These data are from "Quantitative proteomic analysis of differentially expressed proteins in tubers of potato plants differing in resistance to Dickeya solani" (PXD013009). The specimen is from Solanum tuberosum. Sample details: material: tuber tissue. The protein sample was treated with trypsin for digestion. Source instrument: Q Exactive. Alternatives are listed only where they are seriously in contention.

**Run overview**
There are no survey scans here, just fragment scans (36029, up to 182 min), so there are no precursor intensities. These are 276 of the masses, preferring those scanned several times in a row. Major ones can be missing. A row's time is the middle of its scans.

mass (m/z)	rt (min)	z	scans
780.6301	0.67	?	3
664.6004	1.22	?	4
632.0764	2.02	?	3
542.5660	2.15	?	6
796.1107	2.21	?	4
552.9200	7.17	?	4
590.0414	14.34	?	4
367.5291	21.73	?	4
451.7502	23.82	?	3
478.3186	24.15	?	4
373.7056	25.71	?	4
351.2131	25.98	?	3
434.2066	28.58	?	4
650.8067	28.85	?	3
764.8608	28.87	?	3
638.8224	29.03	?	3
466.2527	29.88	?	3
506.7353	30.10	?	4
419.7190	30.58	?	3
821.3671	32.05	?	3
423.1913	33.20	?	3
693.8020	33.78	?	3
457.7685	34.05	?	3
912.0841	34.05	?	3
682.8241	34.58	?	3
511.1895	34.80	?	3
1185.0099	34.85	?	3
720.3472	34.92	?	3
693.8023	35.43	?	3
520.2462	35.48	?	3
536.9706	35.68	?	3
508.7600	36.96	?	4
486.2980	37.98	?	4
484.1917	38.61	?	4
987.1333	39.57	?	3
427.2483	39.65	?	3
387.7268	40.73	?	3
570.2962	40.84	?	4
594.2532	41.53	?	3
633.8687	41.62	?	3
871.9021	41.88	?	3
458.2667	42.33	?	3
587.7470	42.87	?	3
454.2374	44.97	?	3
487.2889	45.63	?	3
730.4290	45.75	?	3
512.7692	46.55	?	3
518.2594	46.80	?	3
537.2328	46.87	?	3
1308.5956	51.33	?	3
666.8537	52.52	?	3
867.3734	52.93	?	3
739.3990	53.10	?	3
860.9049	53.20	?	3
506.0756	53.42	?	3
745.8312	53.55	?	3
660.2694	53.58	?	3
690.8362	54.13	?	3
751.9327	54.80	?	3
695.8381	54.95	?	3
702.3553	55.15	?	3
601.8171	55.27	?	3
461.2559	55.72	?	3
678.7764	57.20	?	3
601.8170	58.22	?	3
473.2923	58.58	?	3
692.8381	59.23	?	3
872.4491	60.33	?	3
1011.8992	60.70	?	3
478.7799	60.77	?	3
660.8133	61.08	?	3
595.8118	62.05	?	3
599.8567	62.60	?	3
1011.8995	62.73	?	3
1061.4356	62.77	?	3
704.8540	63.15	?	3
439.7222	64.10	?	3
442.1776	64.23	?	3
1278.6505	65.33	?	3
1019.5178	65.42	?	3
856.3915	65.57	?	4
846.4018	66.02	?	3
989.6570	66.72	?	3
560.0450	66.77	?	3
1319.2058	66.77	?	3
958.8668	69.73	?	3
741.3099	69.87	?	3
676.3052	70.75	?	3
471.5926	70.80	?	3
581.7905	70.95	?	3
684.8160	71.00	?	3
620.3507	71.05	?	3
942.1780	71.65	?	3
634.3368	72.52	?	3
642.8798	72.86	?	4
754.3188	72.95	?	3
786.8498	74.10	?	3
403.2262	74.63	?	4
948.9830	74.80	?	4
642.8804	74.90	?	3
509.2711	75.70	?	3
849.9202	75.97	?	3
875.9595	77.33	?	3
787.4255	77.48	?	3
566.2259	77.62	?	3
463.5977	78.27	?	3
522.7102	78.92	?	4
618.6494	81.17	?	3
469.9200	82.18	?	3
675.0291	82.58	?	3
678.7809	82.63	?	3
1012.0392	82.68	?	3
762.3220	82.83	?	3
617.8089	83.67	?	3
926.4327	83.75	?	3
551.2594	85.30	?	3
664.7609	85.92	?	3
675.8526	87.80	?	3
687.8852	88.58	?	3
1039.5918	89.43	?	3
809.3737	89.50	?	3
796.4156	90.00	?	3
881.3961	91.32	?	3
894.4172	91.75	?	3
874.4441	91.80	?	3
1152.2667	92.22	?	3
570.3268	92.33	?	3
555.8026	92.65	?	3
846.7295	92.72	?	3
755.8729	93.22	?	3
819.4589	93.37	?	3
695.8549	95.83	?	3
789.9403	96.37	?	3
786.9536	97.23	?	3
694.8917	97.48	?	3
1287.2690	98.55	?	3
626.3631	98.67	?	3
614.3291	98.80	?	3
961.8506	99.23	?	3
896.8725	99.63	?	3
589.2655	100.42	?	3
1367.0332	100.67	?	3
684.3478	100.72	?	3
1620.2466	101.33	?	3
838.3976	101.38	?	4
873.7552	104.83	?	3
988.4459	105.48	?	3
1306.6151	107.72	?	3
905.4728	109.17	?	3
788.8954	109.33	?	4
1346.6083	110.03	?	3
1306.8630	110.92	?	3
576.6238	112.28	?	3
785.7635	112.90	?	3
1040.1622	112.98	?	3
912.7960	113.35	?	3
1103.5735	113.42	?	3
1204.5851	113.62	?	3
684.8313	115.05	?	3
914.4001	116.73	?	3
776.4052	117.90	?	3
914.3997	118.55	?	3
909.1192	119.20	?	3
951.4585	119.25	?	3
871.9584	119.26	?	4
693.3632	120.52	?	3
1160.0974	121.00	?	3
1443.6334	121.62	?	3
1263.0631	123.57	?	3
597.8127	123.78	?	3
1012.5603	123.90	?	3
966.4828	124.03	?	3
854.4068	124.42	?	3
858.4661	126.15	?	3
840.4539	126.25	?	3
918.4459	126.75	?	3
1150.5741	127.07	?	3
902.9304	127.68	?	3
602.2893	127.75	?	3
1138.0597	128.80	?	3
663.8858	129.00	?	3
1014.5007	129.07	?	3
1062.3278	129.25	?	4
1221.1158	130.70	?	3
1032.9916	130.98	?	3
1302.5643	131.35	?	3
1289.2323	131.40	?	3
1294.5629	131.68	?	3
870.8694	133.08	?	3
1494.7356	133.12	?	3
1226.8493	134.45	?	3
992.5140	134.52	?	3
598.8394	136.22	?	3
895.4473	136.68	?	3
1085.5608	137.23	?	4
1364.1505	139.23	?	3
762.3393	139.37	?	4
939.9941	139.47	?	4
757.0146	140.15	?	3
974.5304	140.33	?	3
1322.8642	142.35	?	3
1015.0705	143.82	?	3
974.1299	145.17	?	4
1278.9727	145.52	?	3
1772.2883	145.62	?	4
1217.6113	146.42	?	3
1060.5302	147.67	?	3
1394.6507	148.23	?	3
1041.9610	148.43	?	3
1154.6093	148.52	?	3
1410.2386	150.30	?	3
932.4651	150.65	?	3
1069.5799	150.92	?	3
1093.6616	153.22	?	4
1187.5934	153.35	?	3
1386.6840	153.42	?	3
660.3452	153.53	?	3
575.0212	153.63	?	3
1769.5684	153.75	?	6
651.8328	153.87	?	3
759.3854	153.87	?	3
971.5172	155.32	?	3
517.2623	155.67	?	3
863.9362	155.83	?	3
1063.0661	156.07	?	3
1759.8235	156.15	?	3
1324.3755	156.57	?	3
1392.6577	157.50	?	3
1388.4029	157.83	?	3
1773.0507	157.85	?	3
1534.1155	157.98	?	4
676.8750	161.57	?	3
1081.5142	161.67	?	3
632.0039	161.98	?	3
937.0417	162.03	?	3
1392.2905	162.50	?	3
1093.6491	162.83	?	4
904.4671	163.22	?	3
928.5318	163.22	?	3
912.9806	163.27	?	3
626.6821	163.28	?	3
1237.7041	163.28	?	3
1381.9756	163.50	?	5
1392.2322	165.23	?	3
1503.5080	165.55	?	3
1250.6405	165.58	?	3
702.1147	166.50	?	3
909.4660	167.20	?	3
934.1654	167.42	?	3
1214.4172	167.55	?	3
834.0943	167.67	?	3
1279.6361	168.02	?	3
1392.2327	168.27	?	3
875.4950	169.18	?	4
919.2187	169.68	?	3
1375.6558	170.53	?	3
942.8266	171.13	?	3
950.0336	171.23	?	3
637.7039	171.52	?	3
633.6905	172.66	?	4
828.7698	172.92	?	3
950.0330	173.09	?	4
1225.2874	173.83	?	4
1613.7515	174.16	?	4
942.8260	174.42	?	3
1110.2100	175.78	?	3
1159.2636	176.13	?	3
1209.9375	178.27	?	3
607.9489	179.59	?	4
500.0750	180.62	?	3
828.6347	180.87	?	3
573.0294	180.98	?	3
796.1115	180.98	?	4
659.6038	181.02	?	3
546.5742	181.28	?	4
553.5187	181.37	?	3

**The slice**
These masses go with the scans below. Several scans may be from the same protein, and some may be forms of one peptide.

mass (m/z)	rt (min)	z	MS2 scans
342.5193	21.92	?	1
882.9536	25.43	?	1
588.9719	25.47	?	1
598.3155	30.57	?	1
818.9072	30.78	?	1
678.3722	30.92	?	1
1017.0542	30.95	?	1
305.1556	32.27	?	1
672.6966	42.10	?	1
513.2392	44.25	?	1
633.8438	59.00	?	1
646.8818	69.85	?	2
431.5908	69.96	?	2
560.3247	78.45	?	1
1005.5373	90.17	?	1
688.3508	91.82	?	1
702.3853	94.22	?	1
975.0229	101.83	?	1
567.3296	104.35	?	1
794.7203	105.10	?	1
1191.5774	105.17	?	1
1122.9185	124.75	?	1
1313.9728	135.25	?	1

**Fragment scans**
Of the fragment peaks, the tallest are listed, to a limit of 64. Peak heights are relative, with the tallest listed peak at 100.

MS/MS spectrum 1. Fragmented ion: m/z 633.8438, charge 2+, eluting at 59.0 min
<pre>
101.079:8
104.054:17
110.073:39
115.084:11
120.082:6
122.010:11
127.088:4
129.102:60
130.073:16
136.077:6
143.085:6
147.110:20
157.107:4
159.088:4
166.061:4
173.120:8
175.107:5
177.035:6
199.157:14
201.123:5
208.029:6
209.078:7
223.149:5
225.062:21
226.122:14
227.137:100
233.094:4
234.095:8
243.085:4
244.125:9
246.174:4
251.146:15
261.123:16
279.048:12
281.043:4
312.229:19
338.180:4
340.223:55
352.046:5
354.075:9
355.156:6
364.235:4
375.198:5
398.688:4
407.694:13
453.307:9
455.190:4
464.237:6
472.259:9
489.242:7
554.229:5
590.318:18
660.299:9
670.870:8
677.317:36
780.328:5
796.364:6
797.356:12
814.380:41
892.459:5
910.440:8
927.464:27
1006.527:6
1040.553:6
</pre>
Sequences that fit:
1. [Acetyl]-ALILHSTNNNK 99%
What each peak is: 227.137 b2, 129.102 y1-H2O, 340.223 b3, 814.380 y7, 110.073 imm(H), 677.317 y6, 927.464 y8, 312.229 a3, 407.694 y7++, 797.356 y7-NH3, 660.299 y6-NH3, 453.307 b4, 910.440 y8-NH3, 489.242 y4, 464.237 y8++, 1006.527 b9, 796.364 y7-H2O, 1040.553 y9, 375.198 y3, 364.235 int. ILH, 338.180 int. LHS, 398.688 y7-H2O++

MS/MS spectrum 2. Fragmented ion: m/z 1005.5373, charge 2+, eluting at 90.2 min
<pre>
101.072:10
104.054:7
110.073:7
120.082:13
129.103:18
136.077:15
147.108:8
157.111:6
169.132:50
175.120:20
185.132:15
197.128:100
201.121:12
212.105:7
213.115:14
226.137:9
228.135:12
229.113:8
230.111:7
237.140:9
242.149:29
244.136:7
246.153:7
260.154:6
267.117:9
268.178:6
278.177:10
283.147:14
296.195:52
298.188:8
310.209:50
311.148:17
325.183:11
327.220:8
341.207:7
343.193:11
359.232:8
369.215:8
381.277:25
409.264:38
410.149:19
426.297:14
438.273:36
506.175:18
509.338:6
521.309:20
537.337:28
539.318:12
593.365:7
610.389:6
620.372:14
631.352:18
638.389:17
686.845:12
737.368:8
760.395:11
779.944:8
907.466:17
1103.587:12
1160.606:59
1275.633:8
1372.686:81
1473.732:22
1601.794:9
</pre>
Sequences that fit:
1. VPVLQTPDGPVFESNAIAR 99%
What each peak is: 197.128 b2, 1372.686 y13, 1160.606 y11, 296.195 b3, 169.132 a2, 438.273 int. PVLQ, 242.149 int. LQ, 537.337 b5, 1473.732 y14, 175.120 y1, 631.352 y6, 638.389 b6, 907.466 y8, 620.372 b6-H2O, 120.082 imm(F), 1103.587 y10, 686.845 y13++, 539.318 int. PVLQT, 760.395 y7, 101.072 imm(Q), 1601.794 y15, 1275.633 y12, 737.368 y14++, 246.153 y2, 610.389 a6

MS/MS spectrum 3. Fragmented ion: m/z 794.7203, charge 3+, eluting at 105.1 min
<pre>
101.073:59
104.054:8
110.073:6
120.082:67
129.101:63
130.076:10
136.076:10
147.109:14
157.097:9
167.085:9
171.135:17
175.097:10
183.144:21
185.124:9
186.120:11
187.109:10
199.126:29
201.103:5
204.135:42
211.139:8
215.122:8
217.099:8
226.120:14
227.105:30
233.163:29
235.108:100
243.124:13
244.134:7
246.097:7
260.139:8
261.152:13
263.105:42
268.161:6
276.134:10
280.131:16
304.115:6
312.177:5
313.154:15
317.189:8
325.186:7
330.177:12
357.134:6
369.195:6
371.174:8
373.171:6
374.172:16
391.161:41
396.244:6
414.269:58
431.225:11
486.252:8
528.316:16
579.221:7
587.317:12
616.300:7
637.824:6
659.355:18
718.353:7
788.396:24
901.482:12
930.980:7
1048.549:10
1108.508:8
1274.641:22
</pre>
Sequences that fit:
1. DFQMGVSNKTPEFLEMNPIGK 99%
What each peak is: 235.108 a2, 120.082 imm(F), 129.101 y1-H2O, 414.269 y4, 204.135 y2, 263.105 b2, 391.161 b3, 199.126 y4-NH3++, 788.396 y7, 1274.641 y11, 659.355 y6, 528.316 y5, 374.172 int. PEF, 901.482 y8, 330.177 y6++, 431.225 int. SNKT, 1048.549 y9, 187.109 y2-NH3, 276.134 int. FQ, 157.097 int. GV, 104.054 imm(M), 1108.508 b10, 616.300 int. PEFLE, 325.186 int. NPI, 579.221 b5, 930.980 y17++, 637.824 y11++

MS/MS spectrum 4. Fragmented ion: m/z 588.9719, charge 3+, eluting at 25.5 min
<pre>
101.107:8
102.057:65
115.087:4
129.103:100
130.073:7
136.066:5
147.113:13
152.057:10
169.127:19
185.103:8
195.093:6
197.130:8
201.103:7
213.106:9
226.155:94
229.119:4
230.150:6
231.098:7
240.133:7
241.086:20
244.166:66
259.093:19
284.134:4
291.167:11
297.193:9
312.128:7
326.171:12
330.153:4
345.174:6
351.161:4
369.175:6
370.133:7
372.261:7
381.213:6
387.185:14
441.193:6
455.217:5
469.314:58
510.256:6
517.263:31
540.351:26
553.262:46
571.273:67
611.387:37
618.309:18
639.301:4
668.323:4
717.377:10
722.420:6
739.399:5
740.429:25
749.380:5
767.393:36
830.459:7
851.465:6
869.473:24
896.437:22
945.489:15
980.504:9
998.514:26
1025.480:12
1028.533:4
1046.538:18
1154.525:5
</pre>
Sequences that fit:
1. KEEPSPVEEEAAPKPK 99%
What each peak is: 129.103 y1-H2O, 226.155 y2-H2O, 571.273 b5, 244.166 y2, 469.314 y4, 553.262 b5-H2O, 611.387 y6, 767.393 b7, 540.351 y5, 998.514 y9, 740.429 y7, 869.473 y8, 896.437 b8, 259.093 int. EE, 387.185 b3, 147.113 y1, 1025.480 b9, 326.171 int. PVE, 297.193 int. APK, 980.504 y9-H2O, 197.130 int. PV, 101.107 a1, 231.098 int. EE-CO, 240.133 b2-H2O, 372.261 y3, 381.213 int. PSPV, 510.256 int. PSPVE, 722.420 y7-H2O, 851.465 y8-H2O, 369.175 b3-H2O, 230.150 a2, 455.217 int. PVEE, 739.399 a7, 1154.525 b10, 749.380 b7-H2O, 668.323 b6, 229.119 int. VE, 639.301 int. PSPVEE
Probably co-isolated: KTDLVTPEGSK, charge 2, m/z 587.82; its peaks: 291.167 y3, 517.263 y5, 618.309 y6, 717.377 y7, 830.459 y8, 945.489 y9, 1028.533 b10, 1046.538 y10

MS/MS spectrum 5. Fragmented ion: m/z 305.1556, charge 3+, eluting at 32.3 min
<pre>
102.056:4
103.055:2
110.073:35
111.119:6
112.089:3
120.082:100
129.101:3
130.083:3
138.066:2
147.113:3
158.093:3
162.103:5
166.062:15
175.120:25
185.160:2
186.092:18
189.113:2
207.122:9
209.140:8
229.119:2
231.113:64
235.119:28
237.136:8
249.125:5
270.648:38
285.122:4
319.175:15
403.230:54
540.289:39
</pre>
Sequences that fit:
1. EFPHVER 80%
2. something unlisted 20%
What each peak is: 120.082 imm(F), 403.230 y3, 540.289 y4, 270.648 y4++, 110.073 imm(H), 235.119 int. PH, 175.120 y1, 319.175 y5++, 207.122 int. PH-CO, 237.136 int. HV, 209.140 int. HV-CO, 249.125 a2, 102.056 a1, 158.093 y1-NH3, 229.119 int. VE

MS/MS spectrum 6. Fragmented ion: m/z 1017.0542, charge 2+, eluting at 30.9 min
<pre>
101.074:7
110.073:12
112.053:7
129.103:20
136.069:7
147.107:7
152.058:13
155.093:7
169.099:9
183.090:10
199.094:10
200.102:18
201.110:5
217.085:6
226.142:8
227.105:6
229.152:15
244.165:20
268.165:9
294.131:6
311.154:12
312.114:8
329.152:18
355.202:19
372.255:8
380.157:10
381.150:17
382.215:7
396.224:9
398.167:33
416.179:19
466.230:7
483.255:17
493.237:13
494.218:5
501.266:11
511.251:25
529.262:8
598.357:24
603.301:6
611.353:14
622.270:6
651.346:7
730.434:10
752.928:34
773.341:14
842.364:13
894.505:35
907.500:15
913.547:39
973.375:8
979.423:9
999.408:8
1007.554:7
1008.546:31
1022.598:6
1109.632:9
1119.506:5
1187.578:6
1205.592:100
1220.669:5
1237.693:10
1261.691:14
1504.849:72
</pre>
Sequences that fit:
1. QAESIPAVQSKPAQPEKPK 99%
What each peak is: 1504.849 y14, 894.505 y8, 752.928 y14++, 398.167 b4-H2O, 1008.546 prec-NH3++, 511.251 b5-H2O, 598.357 y5, 244.165 y2, 129.103 y1-H2O, 416.179 b4, 200.102 b2, 483.255 int. QPEK, 611.353 int. PAVQSK, 501.266 a5, 1237.693 y11, 396.224 int. PAVQ, 1109.632 y10, 268.165 int. PAV, 529.262 b5, 651.346 int. PAQPEK, 1022.598 y9, 1220.669 y11-NH3

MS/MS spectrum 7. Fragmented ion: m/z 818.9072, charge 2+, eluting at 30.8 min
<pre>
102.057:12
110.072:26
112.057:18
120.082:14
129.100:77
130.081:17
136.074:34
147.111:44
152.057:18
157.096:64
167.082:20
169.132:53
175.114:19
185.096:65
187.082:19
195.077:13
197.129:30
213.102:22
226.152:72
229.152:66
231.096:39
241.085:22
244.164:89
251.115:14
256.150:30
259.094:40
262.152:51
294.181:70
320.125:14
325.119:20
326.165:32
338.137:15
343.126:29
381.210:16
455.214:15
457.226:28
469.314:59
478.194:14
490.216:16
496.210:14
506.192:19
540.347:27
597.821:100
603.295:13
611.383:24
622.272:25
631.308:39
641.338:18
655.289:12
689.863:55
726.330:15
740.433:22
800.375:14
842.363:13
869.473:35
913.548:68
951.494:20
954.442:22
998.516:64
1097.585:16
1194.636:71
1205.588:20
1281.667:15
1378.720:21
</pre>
Relative to scan 4, this peptide measures about 128.09 Da lighter. Recurring here: that scan's y1, y2, y4, y5, y6, y7, y8 and y9. Moved by the same mass: scan 4's b3 to 259.094 (b2 here).
Sequences that fit:
1. EEPSPVEEEAAPKPK 99%
What each peak is: 597.821 y11++, 244.164 y2, 129.100 y1-H2O, 1194.636 y11, 998.516 y9, 469.314 y4, 689.863 y13++, 147.111 y1, 259.094 b2, 231.096 a2, 869.473 y8, 540.347 y5, 611.383 y6, 740.433 y7, 241.085 b2-H2O, 1378.720 y13, 641.338 y12++, 381.210 int. PSPV, 1097.585 y10, 338.137 b3-H2O, 1281.667 y12, 455.214 int. PVEE, 655.289 int. PVEEEA

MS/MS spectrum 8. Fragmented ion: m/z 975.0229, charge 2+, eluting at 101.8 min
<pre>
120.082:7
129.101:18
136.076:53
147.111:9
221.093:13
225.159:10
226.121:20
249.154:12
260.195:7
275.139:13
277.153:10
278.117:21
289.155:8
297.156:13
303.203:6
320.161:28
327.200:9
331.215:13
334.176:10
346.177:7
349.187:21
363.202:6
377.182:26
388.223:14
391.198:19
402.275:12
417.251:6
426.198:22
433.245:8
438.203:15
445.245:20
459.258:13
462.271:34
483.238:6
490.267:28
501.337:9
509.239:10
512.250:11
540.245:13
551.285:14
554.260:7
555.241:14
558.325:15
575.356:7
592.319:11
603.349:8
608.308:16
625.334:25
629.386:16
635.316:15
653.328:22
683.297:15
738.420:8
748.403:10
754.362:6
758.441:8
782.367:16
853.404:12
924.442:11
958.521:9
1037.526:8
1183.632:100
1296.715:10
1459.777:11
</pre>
Sequences that fit:
1. LGYGVYIPQAEEGAVAALK 99%
What each peak is: 1183.632 y12, 136.076 imm(Y), 462.271 a5, 490.267 b5, 320.161 int. YGV, 377.182 int. GYGV, 625.334 a6, 653.328 b6, 426.198 int. PQAE, 391.198 b4, 129.101 y1-H2O, 635.316 b6-H2O, 555.241 int. PQAEE, 297.156 int. PQA, 402.275 y4, 1459.777 y14, 592.319 y12++, 748.403 b7-H2O, 1296.715 y13, 334.176 b3, 958.521 y10, 501.337 y5, 147.111 y1, 433.245 int. GVYI, 758.441 y8, 260.195 y2, 363.202 a4

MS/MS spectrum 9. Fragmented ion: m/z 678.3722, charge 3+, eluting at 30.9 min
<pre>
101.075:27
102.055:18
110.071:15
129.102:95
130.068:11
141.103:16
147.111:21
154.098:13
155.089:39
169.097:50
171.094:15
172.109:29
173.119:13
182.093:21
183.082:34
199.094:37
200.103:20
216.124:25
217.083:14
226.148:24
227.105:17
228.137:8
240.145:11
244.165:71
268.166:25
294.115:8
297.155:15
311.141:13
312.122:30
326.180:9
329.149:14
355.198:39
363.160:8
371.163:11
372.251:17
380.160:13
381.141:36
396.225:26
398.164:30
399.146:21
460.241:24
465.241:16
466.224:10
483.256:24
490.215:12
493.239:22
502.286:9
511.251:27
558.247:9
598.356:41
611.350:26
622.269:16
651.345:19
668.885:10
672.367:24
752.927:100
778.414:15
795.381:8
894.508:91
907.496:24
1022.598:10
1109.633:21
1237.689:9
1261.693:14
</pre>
Same neutral mass as scan 6, in a different charge state and at about the same time. Shared peaks include scan 6's b2, y2, y5, y8, y9, y10, y11 and y14++.
Sequences that fit:
1. QAESIPAVQSKPAQPEKPK 99%
What each peak is: 752.927 y14++, 129.102 y1-H2O, 894.508 y8, 244.165 y2, 169.097 int. PA, 598.356 y5, 355.198 y6-NH3++, 398.164 b4-H2O, 312.122 b3-NH3, 172.109 a2, 511.251 b5-H2O, 611.350 int. PAVQSK, 396.225 int. PAVQ, 268.166 int. PAV, 483.256 int. QPEK, 672.367 prec-H2O+++, 182.093 b2-H2O, 147.111 y1, 1109.633 y10, 200.103 b2, 651.345 int. PAQPEK, 102.055 imm(E), 141.103 int. PA-CO, 297.155 int. PAQ, 778.414 b8-H2O, 329.149 b3, 217.083 int. ES, 668.885 y12++, 1022.598 y9, 1237.689 y11

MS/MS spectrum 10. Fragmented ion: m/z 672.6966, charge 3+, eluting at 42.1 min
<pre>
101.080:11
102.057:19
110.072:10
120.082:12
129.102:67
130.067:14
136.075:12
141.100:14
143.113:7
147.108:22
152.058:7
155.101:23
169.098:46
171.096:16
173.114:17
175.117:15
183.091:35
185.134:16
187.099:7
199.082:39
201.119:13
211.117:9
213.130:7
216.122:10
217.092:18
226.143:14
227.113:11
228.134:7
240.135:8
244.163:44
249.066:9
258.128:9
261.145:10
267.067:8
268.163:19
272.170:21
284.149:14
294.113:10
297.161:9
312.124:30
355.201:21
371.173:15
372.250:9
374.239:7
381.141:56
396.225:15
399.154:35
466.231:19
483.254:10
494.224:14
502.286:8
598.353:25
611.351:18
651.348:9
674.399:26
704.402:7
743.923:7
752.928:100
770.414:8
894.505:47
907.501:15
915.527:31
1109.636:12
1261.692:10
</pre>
Relative to scan 6, this peptide measures about 17.03 Da lighter. The peaks in common include that scan's y2, y5, y8, y10 and y14++. Moved by the same mass: scan 6's b4 to 399.154.
Sequences that fit:
1. [Gln->pyro-Glu]-QAESIPAVQSKPAQPEKPK 90%
What each peak is: 752.928 y14++, 129.102 y1-H2O, 381.141 b4-H2O, 894.505 y8, 244.163 y2, 399.154 b4, 312.124 b3, 598.353 y5, 355.201 y6-NH3++, 268.163 int. PAV, 102.057 imm(E), 611.351 int. PAVQSK, 396.225 int. PAVQ, 494.224 b5-H2O, 1109.636 y10, 483.254 int. QPEK, 294.113 b3-H2O, 651.348 int. PAQPEK, 743.923 y14-H2O++, 704.402 y13++

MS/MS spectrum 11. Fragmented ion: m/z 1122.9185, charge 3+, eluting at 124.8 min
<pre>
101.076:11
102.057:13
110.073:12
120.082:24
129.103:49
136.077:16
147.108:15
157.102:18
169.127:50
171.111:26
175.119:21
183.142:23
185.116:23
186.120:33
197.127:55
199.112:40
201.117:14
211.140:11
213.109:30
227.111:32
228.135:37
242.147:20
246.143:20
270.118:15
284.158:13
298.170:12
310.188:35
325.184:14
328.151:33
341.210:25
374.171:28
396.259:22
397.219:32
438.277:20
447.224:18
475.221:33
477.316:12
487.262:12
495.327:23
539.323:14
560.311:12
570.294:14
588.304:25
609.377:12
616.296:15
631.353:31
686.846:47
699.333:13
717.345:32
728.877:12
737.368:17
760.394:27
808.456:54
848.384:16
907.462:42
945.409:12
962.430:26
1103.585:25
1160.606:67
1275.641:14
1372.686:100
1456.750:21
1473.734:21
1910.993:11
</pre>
Relative to scan 2, the neutral mass is about 1356.67 Da heavier. Shared peaks include that scan's y8, y10, y11, y12, y13, y13++, y14 and y14++.
Sequences that fit:
1. TPEFLEMNPIGKVPVLQTPDGPVFESNAIAR 99%
What each peak is: 1372.686 y13, 1160.606 y11, 197.127 int. VP, 686.846 y13++, 907.462 y8, 328.151 b3, 475.221 b4, 717.345 b6, 631.353 y6, 374.171 int. PEF, 760.394 y7, 962.430 b8, 171.111 a2, 588.304 b5, 1103.585 y10, 120.082 imm(F), 495.327 int. PIGKV, 396.259 int. PIGK, 175.119 y1, 1473.734 y14, 1456.750 b13, 447.224 a4, 737.368 y14++, 848.384 b7, 616.296 int. PEFLE, 1275.641 y12, 570.294 b5-H2O, 539.323 int. PVLQT, 699.333 b6-H2O, 728.877 b13++, 945.409 b8-NH3, 560.311 a5, 1910.993 y18

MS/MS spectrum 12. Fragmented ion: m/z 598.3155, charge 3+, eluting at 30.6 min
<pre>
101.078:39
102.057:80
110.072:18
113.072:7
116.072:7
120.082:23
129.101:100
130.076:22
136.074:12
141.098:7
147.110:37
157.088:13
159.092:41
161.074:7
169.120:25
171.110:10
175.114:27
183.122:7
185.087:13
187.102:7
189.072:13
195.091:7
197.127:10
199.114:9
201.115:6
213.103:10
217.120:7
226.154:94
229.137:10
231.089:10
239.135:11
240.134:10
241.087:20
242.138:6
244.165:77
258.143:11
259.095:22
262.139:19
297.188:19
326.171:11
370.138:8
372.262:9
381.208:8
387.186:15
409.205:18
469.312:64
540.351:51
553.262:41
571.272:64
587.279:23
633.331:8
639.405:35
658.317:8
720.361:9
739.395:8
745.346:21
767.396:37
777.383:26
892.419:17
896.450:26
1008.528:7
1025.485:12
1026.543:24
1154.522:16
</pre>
Sequences that fit:
1. KEEPSPVEEEVAPKPK 99%
What each peak is: 129.101 y1-H2O, 226.154 y2-H2O, 102.057 imm(E), 244.165 y2, 469.312 y4, 571.272 b5, 540.351 y5, 553.262 b5-H2O, 147.110 y1, 767.396 b7, 896.450 b8, 1026.543 y9, 1154.522 b10, 387.186 b3, 1025.485 b9, 326.171 int. PVE, 258.143 b2, 240.134 b2-H2O, 372.262 y3, 739.395 a7, 1008.528 y9-H2O

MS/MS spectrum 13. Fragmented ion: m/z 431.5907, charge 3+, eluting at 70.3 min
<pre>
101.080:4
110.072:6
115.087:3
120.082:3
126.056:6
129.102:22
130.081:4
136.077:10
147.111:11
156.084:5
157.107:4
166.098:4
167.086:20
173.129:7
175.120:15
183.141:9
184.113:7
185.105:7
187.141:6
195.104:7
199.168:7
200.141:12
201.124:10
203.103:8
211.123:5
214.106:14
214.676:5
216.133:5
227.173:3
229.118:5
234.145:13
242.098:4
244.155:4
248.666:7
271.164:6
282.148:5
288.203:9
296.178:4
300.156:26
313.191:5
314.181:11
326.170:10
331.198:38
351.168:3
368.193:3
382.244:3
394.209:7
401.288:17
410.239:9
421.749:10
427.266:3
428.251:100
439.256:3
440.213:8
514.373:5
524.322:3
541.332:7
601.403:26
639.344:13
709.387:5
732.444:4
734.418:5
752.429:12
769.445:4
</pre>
Sequences that fit:
1. AKNPLDLLPPSK 99%
What each peak is: 428.251 y4, 331.198 y3, 129.102 y1-H2O, 234.145 y2, 639.344 b6, 200.141 b2, 752.429 b7, 147.111 y1, 314.181 b3, 326.170 int. PLD, 201.124 int. LD-CO, 410.239 y4-H2O, 440.213 int. NPLD, 394.209 b4-NH3, 541.332 y5, 229.118 int. LD, 313.191 y3-H2O, 216.133 y2-H2O, 734.418 b7-H2O, 769.445 y7, 439.256 int. PLDL, 227.173 int. LL, 524.322 b5

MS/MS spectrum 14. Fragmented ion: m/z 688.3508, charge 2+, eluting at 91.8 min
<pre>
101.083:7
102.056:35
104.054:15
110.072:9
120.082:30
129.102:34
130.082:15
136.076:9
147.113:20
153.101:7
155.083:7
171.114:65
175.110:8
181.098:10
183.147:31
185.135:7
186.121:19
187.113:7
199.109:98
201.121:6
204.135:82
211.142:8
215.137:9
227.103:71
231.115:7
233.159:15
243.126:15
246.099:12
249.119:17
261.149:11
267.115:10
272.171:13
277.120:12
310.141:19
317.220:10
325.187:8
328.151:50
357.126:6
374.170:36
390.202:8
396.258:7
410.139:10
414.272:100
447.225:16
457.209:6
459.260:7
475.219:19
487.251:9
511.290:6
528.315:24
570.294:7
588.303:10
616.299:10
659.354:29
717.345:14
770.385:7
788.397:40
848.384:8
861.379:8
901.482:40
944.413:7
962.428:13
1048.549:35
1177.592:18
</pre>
Relative to scan 3, this peptide measures about 1006.45 Da lighter. Recurring here: scan 3's y2, y4, y5, y6, y7, y8 and y9.
Sequences that fit:
1. TPEFLEMNPIGK 99%
What each peak is: 414.272 y4, 199.109 b2, 204.135 y2, 227.103 int. PE, 171.114 a2, 328.151 b3, 788.397 y7, 901.482 y8, 374.170 int. PEF, 1048.549 y9, 102.056 imm(E), 129.102 y1-H2O, 120.082 imm(F), 659.354 y6, 528.315 y5, 147.113 y1, 475.219 b4, 310.141 b3-H2O, 1177.592 y10, 447.225 a4, 104.054 imm(M), 717.345 b6, 962.428 b8, 277.120 int. EF, 181.098 b2-H2O, 317.220 y3, 588.303 b5, 616.299 int. PEFLE, 211.142 int. PI, 390.202 int. EFL, 325.187 int. NPI, 848.384 b7, 944.413 b8-H2O, 770.385 y7-H2O, 396.258 y4-H2O, 570.294 b5-H2O, 511.290 y5-NH3, 457.209 b4-H2O

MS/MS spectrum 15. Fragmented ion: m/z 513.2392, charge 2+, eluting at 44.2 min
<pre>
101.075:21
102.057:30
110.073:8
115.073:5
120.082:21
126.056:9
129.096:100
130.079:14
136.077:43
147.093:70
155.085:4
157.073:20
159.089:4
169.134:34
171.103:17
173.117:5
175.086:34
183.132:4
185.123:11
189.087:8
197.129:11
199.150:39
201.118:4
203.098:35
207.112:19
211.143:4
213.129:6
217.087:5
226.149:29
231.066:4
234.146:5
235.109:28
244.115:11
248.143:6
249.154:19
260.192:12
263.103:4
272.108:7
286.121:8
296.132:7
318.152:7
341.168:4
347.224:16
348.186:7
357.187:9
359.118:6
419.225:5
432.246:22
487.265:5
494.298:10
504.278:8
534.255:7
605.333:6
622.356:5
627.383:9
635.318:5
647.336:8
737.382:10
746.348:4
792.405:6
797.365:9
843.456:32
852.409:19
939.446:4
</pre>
Sequences that fit:
1. DFQMGVSNK 90%
What each peak is: 235.109 a2, 120.082 imm(F), 504.278 y5, 348.186 y3, 635.318 y6, 263.103 b2, 746.348 y7-NH3

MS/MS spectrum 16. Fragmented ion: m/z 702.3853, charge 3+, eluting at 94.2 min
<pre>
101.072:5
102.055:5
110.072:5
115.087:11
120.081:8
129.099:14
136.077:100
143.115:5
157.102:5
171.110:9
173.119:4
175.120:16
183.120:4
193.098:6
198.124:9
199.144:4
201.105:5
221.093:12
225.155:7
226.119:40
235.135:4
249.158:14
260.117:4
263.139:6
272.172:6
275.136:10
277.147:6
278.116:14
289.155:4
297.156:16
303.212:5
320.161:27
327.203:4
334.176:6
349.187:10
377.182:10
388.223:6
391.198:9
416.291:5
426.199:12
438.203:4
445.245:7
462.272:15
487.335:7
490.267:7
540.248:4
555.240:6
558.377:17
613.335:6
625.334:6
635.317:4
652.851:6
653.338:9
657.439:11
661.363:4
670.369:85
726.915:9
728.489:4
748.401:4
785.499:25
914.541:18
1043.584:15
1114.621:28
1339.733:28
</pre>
Relative to scan 8, this peptide measures about 156.10 Da heavier. The peaks in common include that scan's b3, b4, b5 and b6. Shifted by that mass: scan 8's y1 to 303.212 (y2 here), y2 to 416.291 (y3 here), y4 to 558.377 (y5 here), y5 to 657.439 (y6 here), y8 to 914.541 (y9 here).
Sequences that fit:
1. LGYGVYIPQAEEGAVAALKR 99%
What each peak is: 136.077 imm(Y), 670.369 y13++, 226.119 int. PQ, 1339.733 y13, 1114.621 y11, 320.161 int. YGV, 785.499 y8, 914.541 y9, 558.377 y5, 175.120 y1, 297.156 int. PQA, 1043.584 y10, 462.272 a5, 278.116 int. GYG, 221.093 int. GY, 426.199 int. PQAE, 657.439 y6, 377.182 int. GYGV, 391.198 b4, 171.110 b2, 726.915 y14++, 198.124 int. PQ-CO, 653.338 b6, 487.335 y4, 490.267 b5, 555.240 int. PQAEE, 625.334 a6, 613.335 y12-NH3++, 193.098 int. GY-CO, 263.139 int. VY, 334.176 b3, 101.072 imm(Q), 303.212 y2, 416.291 y3, 102.055 imm(E), 748.401 b7-H2O, 661.363 y13-H2O++, 635.317 b6-H2O

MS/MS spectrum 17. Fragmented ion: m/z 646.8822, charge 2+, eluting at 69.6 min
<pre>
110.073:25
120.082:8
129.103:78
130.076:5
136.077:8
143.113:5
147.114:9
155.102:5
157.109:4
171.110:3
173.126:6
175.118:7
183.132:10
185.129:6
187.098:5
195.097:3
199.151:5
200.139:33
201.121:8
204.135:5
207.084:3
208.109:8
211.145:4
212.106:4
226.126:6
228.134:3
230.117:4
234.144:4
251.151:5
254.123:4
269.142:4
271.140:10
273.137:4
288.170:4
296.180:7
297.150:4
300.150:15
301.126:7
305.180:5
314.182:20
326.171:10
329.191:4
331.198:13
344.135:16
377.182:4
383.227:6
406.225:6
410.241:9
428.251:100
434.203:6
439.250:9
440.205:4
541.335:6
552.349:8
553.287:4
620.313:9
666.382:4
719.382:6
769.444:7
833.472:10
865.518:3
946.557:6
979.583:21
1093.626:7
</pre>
The same neutral mass as scan 13, in a different charge state. Recurring here: that scan's b2, b3, y1, y2, y3, y4, y5 and y7.
Sequences that fit:
1. AKNPLDLLPPSK 99%
What each peak is: 428.251 y4, 129.103 y1-H2O, 200.139 b2, 979.583 y9, 314.182 b3, 331.198 y3, 326.171 int. PLD, 147.114 y1, 410.241 y4-H2O, 769.444 y7, 1093.626 y10, 541.335 y5, 234.144 y2, 865.518 b8
Probably co-isolated: GLGETLVGAYPGR, charge 2, m/z 645.35; its peaks: 175.118 y1, 228.134 b3, 329.191 y3, 620.313 y6, 719.382 y7

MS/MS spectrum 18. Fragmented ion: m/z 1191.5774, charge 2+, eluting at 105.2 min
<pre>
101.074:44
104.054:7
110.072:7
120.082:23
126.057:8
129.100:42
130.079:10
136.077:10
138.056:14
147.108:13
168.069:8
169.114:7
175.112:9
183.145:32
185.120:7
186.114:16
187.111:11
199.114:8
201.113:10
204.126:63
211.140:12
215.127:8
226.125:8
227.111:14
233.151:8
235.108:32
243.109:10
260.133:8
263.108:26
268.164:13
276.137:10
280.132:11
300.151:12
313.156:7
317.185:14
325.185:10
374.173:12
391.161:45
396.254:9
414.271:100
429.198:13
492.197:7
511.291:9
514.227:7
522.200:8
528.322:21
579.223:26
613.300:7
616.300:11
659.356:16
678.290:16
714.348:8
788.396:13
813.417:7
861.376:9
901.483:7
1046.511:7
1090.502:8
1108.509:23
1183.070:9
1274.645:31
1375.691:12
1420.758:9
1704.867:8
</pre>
The same neutral mass as scan 3, in a different charge state and at about the same time. Shared peaks include scan 3's b3, b5, b10, y4, y6, y7, y8 and y11.
Sequences that fit:
1. DFQMGVSNKTPEFLEMNPIGK 99%
What each peak is: 414.271 y4, 391.161 b3, 235.108 a2, 1274.645 y11, 579.223 b5, 120.082 imm(F), 1108.509 b10, 659.356 y6, 678.290 b6, 788.396 y7, 268.164 int. PIG, 1375.691 y12, 374.173 int. PEF, 616.300 int. PEFLE, 325.185 int. NPI, 276.137 int. FQ, 1183.070 prec-NH3++, 511.291 y5-NH3, 1704.867 y15, 1090.502 b10-H2O, 522.200 b4, 901.483 y8, 104.054 imm(M)

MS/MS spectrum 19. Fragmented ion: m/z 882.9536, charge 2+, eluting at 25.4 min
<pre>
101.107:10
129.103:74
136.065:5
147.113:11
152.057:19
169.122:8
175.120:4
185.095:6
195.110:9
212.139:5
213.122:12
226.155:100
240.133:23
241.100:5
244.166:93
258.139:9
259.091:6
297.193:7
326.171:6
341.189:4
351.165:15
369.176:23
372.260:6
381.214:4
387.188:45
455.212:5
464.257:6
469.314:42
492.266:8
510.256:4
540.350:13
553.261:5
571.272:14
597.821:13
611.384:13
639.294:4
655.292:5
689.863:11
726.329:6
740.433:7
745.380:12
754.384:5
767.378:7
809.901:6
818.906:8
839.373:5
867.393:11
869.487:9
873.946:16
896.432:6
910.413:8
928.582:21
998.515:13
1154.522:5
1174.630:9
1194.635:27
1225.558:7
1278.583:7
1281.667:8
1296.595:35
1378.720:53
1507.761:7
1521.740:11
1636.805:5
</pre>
Same neutral mass as scan 4, at another charge and at about the same time. The peaks in common include scan 4's y1, y2, y3, y4, y5, y6, y7 and y9.
Sequences that fit:
1. KEEPSPVEEEAAPKPK 99%
What each peak is: 226.155 y2-H2O, 244.166 y2, 129.103 y1-H2O, 1378.720 y13, 387.188 b3, 469.314 y4, 1296.595 b12, 1194.635 y11, 369.176 b3-H2O, 240.133 b2-H2O, 873.946 prec-H2O++, 571.272 b5, 998.515 y9, 597.821 y11++, 611.384 y6, 540.350 y5, 745.380 y14-H2O++, 1521.740 b14, 147.113 y1, 689.863 y13++, 101.107 a1, 1281.667 y12, 818.906 y15++, 297.193 int. APK, 1278.583 b12-H2O, 740.433 y7, 1507.761 y14, 1225.558 b11, 326.171 int. PVE, 809.901 b15++, 259.091 int. EE, 372.260 y3, 896.432 b8, 553.261 b5-H2O, 1636.805 y15, 1154.522 b10, 754.384 y14++, 455.212 int. PVEE, 655.292 int. PVEEEA, 639.294 int. PSPVEE, 381.214 int. PSPV, 510.256 int. PSPVE

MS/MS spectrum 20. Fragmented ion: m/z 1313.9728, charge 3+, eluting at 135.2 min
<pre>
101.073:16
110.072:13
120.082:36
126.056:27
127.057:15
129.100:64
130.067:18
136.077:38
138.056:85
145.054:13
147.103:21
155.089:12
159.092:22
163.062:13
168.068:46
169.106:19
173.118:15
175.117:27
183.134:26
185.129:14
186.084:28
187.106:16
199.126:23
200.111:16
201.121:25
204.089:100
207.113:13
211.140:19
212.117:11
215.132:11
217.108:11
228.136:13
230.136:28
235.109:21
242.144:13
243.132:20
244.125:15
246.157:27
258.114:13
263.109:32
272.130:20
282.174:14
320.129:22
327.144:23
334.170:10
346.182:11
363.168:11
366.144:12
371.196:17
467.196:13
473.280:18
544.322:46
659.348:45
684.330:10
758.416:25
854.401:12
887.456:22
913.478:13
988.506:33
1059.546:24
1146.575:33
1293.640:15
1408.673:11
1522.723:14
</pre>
Sequences that fit:
1. TKPDNPLFGSSLIEYAQIEQWNDFSATEVDANIAR 90%
What each peak is: 544.322 y5, 659.348 y6, 136.077 imm(Y), 120.082 imm(F), 1146.575 y11, 988.506 y9, 246.157 y2, 175.117 y1, 758.416 y7, 1059.546 y10, 159.092 imm(W), 887.456 y8, 473.280 y4, 371.196 y7-NH3++, 1293.640 y12, 1522.723 y14, 913.478 b8, 1408.673 y13, 363.168 int. YAQ

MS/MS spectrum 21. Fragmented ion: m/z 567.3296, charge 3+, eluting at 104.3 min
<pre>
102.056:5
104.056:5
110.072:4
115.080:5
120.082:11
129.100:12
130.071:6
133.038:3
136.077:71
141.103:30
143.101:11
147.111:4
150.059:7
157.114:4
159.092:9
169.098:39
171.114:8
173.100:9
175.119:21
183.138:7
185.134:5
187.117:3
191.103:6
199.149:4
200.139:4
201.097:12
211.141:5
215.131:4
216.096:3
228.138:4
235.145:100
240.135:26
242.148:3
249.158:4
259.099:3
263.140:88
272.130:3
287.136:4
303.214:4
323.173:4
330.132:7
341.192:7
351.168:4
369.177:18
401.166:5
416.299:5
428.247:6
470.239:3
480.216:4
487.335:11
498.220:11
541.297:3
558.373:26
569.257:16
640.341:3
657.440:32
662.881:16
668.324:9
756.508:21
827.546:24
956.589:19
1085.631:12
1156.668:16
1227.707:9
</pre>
Sequences that fit:
1. VYIPAAEEAVVAALKR 99%
What each peak is: 235.145 a2, 263.140 b2, 136.077 imm(Y), 169.098 int. PA, 657.440 y6, 141.103 int. PA-CO, 240.135 int. PAA, 558.373 y5, 827.546 y8, 175.119 y1, 756.508 y7, 956.589 y9, 369.177 int. PAAE, 1156.668 y11, 662.881 y13++, 569.257 int. PAAEEA, 1085.631 y10, 487.335 y4, 498.220 int. PAAEE, 1227.707 y12, 171.114 int. AV, 330.132 int. AEE, 416.299 y3, 102.056 imm(E), 401.166 int. AAEE, 303.214 y2, 200.139 y3-NH3++, 242.148 int. VAA

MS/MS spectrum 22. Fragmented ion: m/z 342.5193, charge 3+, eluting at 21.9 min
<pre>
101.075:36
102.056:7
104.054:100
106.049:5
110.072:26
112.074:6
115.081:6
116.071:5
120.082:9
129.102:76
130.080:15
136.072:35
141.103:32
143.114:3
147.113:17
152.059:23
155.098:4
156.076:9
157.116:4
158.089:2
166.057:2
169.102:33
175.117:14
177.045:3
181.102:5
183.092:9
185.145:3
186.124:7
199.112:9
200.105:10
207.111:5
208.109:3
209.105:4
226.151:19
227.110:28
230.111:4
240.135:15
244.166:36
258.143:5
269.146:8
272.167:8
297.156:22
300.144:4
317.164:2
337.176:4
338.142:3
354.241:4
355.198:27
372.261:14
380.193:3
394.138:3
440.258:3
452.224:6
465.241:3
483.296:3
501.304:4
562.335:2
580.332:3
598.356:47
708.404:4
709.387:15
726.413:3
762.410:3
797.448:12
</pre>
Sequences that fit:
1. MPAQPEKPK 99%
What each peak is: 104.054 imm(M), 129.102 y1-H2O, 598.356 y5, 244.166 y2, 355.198 y6-NH3++, 297.156 int. PAQ, 147.113 y1, 709.387 y6-NH3, 372.261 y3, 797.448 y7, 102.056 imm(E), 708.404 y6-H2O, 501.304 y4, 483.296 y4-H2O, 726.413 y6

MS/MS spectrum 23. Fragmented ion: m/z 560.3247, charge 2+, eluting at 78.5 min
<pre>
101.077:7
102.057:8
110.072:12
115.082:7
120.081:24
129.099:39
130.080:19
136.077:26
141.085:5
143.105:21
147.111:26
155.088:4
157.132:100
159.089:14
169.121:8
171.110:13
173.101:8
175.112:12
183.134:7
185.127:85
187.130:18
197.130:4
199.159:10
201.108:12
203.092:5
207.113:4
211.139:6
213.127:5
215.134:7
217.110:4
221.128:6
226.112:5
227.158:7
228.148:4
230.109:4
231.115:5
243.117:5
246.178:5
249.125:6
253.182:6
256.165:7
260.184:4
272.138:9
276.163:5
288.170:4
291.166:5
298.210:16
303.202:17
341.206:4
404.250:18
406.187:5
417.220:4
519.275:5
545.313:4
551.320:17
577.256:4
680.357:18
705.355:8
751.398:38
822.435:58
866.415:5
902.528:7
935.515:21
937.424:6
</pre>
Sequences that fit:
1. ALIAAEFTGVK 99%
What each peak is: 157.132 a2, 185.127 b2, 822.435 y8, 751.398 y7, 147.111 y1, 120.081 imm(F), 935.515 y9, 680.357 y6, 404.250 y4, 303.202 y3, 551.320 y5, 298.210 b3, 256.165 int. IAA, 276.163 y5++, 246.178 y2

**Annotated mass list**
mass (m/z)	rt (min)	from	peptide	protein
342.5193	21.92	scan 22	MPAQPEKPK	a variant or close relative of Elongation factor 1-gamma (A0ABQ7UGU3)
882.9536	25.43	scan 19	KEEPSPVEEEAAPKPK	Elongation factor 1-gamma (A0ABQ7UGU3)
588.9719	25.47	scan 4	KEEPSPVEEEAAPKPK	Elongation factor 1-gamma (A0ABQ7UGU3)
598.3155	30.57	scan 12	KEEPSPVEEEVAPKPK	a variant or close relative of Elongation factor 1-gamma (A0ABQ7UGU3)
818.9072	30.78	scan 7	EEPSPVEEEAAPKPK	Elongation factor 1-gamma (A0ABQ7UGU3)
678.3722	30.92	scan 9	QAESIPAVQSKPAQPEKPK	Elongation factor 1-gamma (A0ABQ7UGU3)
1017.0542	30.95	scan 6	QAESIPAVQSKPAQPEKPK	Elongation factor 1-gamma (A0ABQ7UGU3)
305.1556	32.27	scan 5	EFPHVER (uncertain)	Elongation factor 1-gamma (A0ABQ7UGU3), if the peptide is right
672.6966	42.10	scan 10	[Gln->pyro-Glu]-QAESIPAVQSKPAQPEKPK	Elongation factor 1-gamma (A0ABQ7UGU3)
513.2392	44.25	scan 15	DFQMGVSNK	Elongation factor 1-gamma (A0ABQ7UGU3)
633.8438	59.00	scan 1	[Acetyl]-ALILHSTNNNK	Elongation factor 1-gamma (A0ABQ7UGU3)
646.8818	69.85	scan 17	AKNPLDLLPPSK	Elongation factor 1-gamma (A0ABQ7UGU3)
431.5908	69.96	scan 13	AKNPLDLLPPSK	Elongation factor 1-gamma (A0ABQ7UGU3)
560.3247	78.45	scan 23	ALIAAEFTGVK	a variant or close relative of Elongation factor 1-gamma (A0ABQ7UGU3)
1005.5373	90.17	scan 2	VPVLQTPDGPVFESNAIAR	Elongation factor 1-gamma (A0ABQ7UGU3)
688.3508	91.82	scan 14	TPEFLEMNPIGK	Elongation factor 1-gamma (A0ABQ7UGU3)
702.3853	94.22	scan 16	LGYGVYIPQAEEGAVAALKR	Elongation factor 1-gamma (A0ABQ7UGU3)
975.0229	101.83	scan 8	LGYGVYIPQAEEGAVAALK	Elongation factor 1-gamma (A0ABQ7UGU3)
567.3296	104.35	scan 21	VYIPAAEEAVVAALKR	a variant or close relative of Elongation factor 1-gamma (A0ABQ7UGU3)
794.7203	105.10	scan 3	DFQMGVSNKTPEFLEMNPIGK	Elongation factor 1-gamma (A0ABQ7UGU3)
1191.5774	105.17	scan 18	DFQMGVSNKTPEFLEMNPIGK	Elongation factor 1-gamma (A0ABQ7UGU3)
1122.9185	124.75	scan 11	TPEFLEMNPIGKVPVLQTPDGPVFESNAIAR	Elongation factor 1-gamma (A0ABQ7UGU3)
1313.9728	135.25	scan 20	TKPDNPLFGSSLIEYAQIEQWNDFSATEVDANIAR	Elongation factor 1-gamma (A0ABQ7UGU3)

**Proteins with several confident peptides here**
- Scans 1, 2, 3, 4, 6, 7, 8, 9, 10, 11, 12, 13, 14, 15, 16, 17, 18, 19, 20, 21, 22 and 23: 17 peptides of Elongation factor 1-gamma (KY290_027440, A0ABQ7UGU3) or of its close relatives. Scan 5 may belong here too.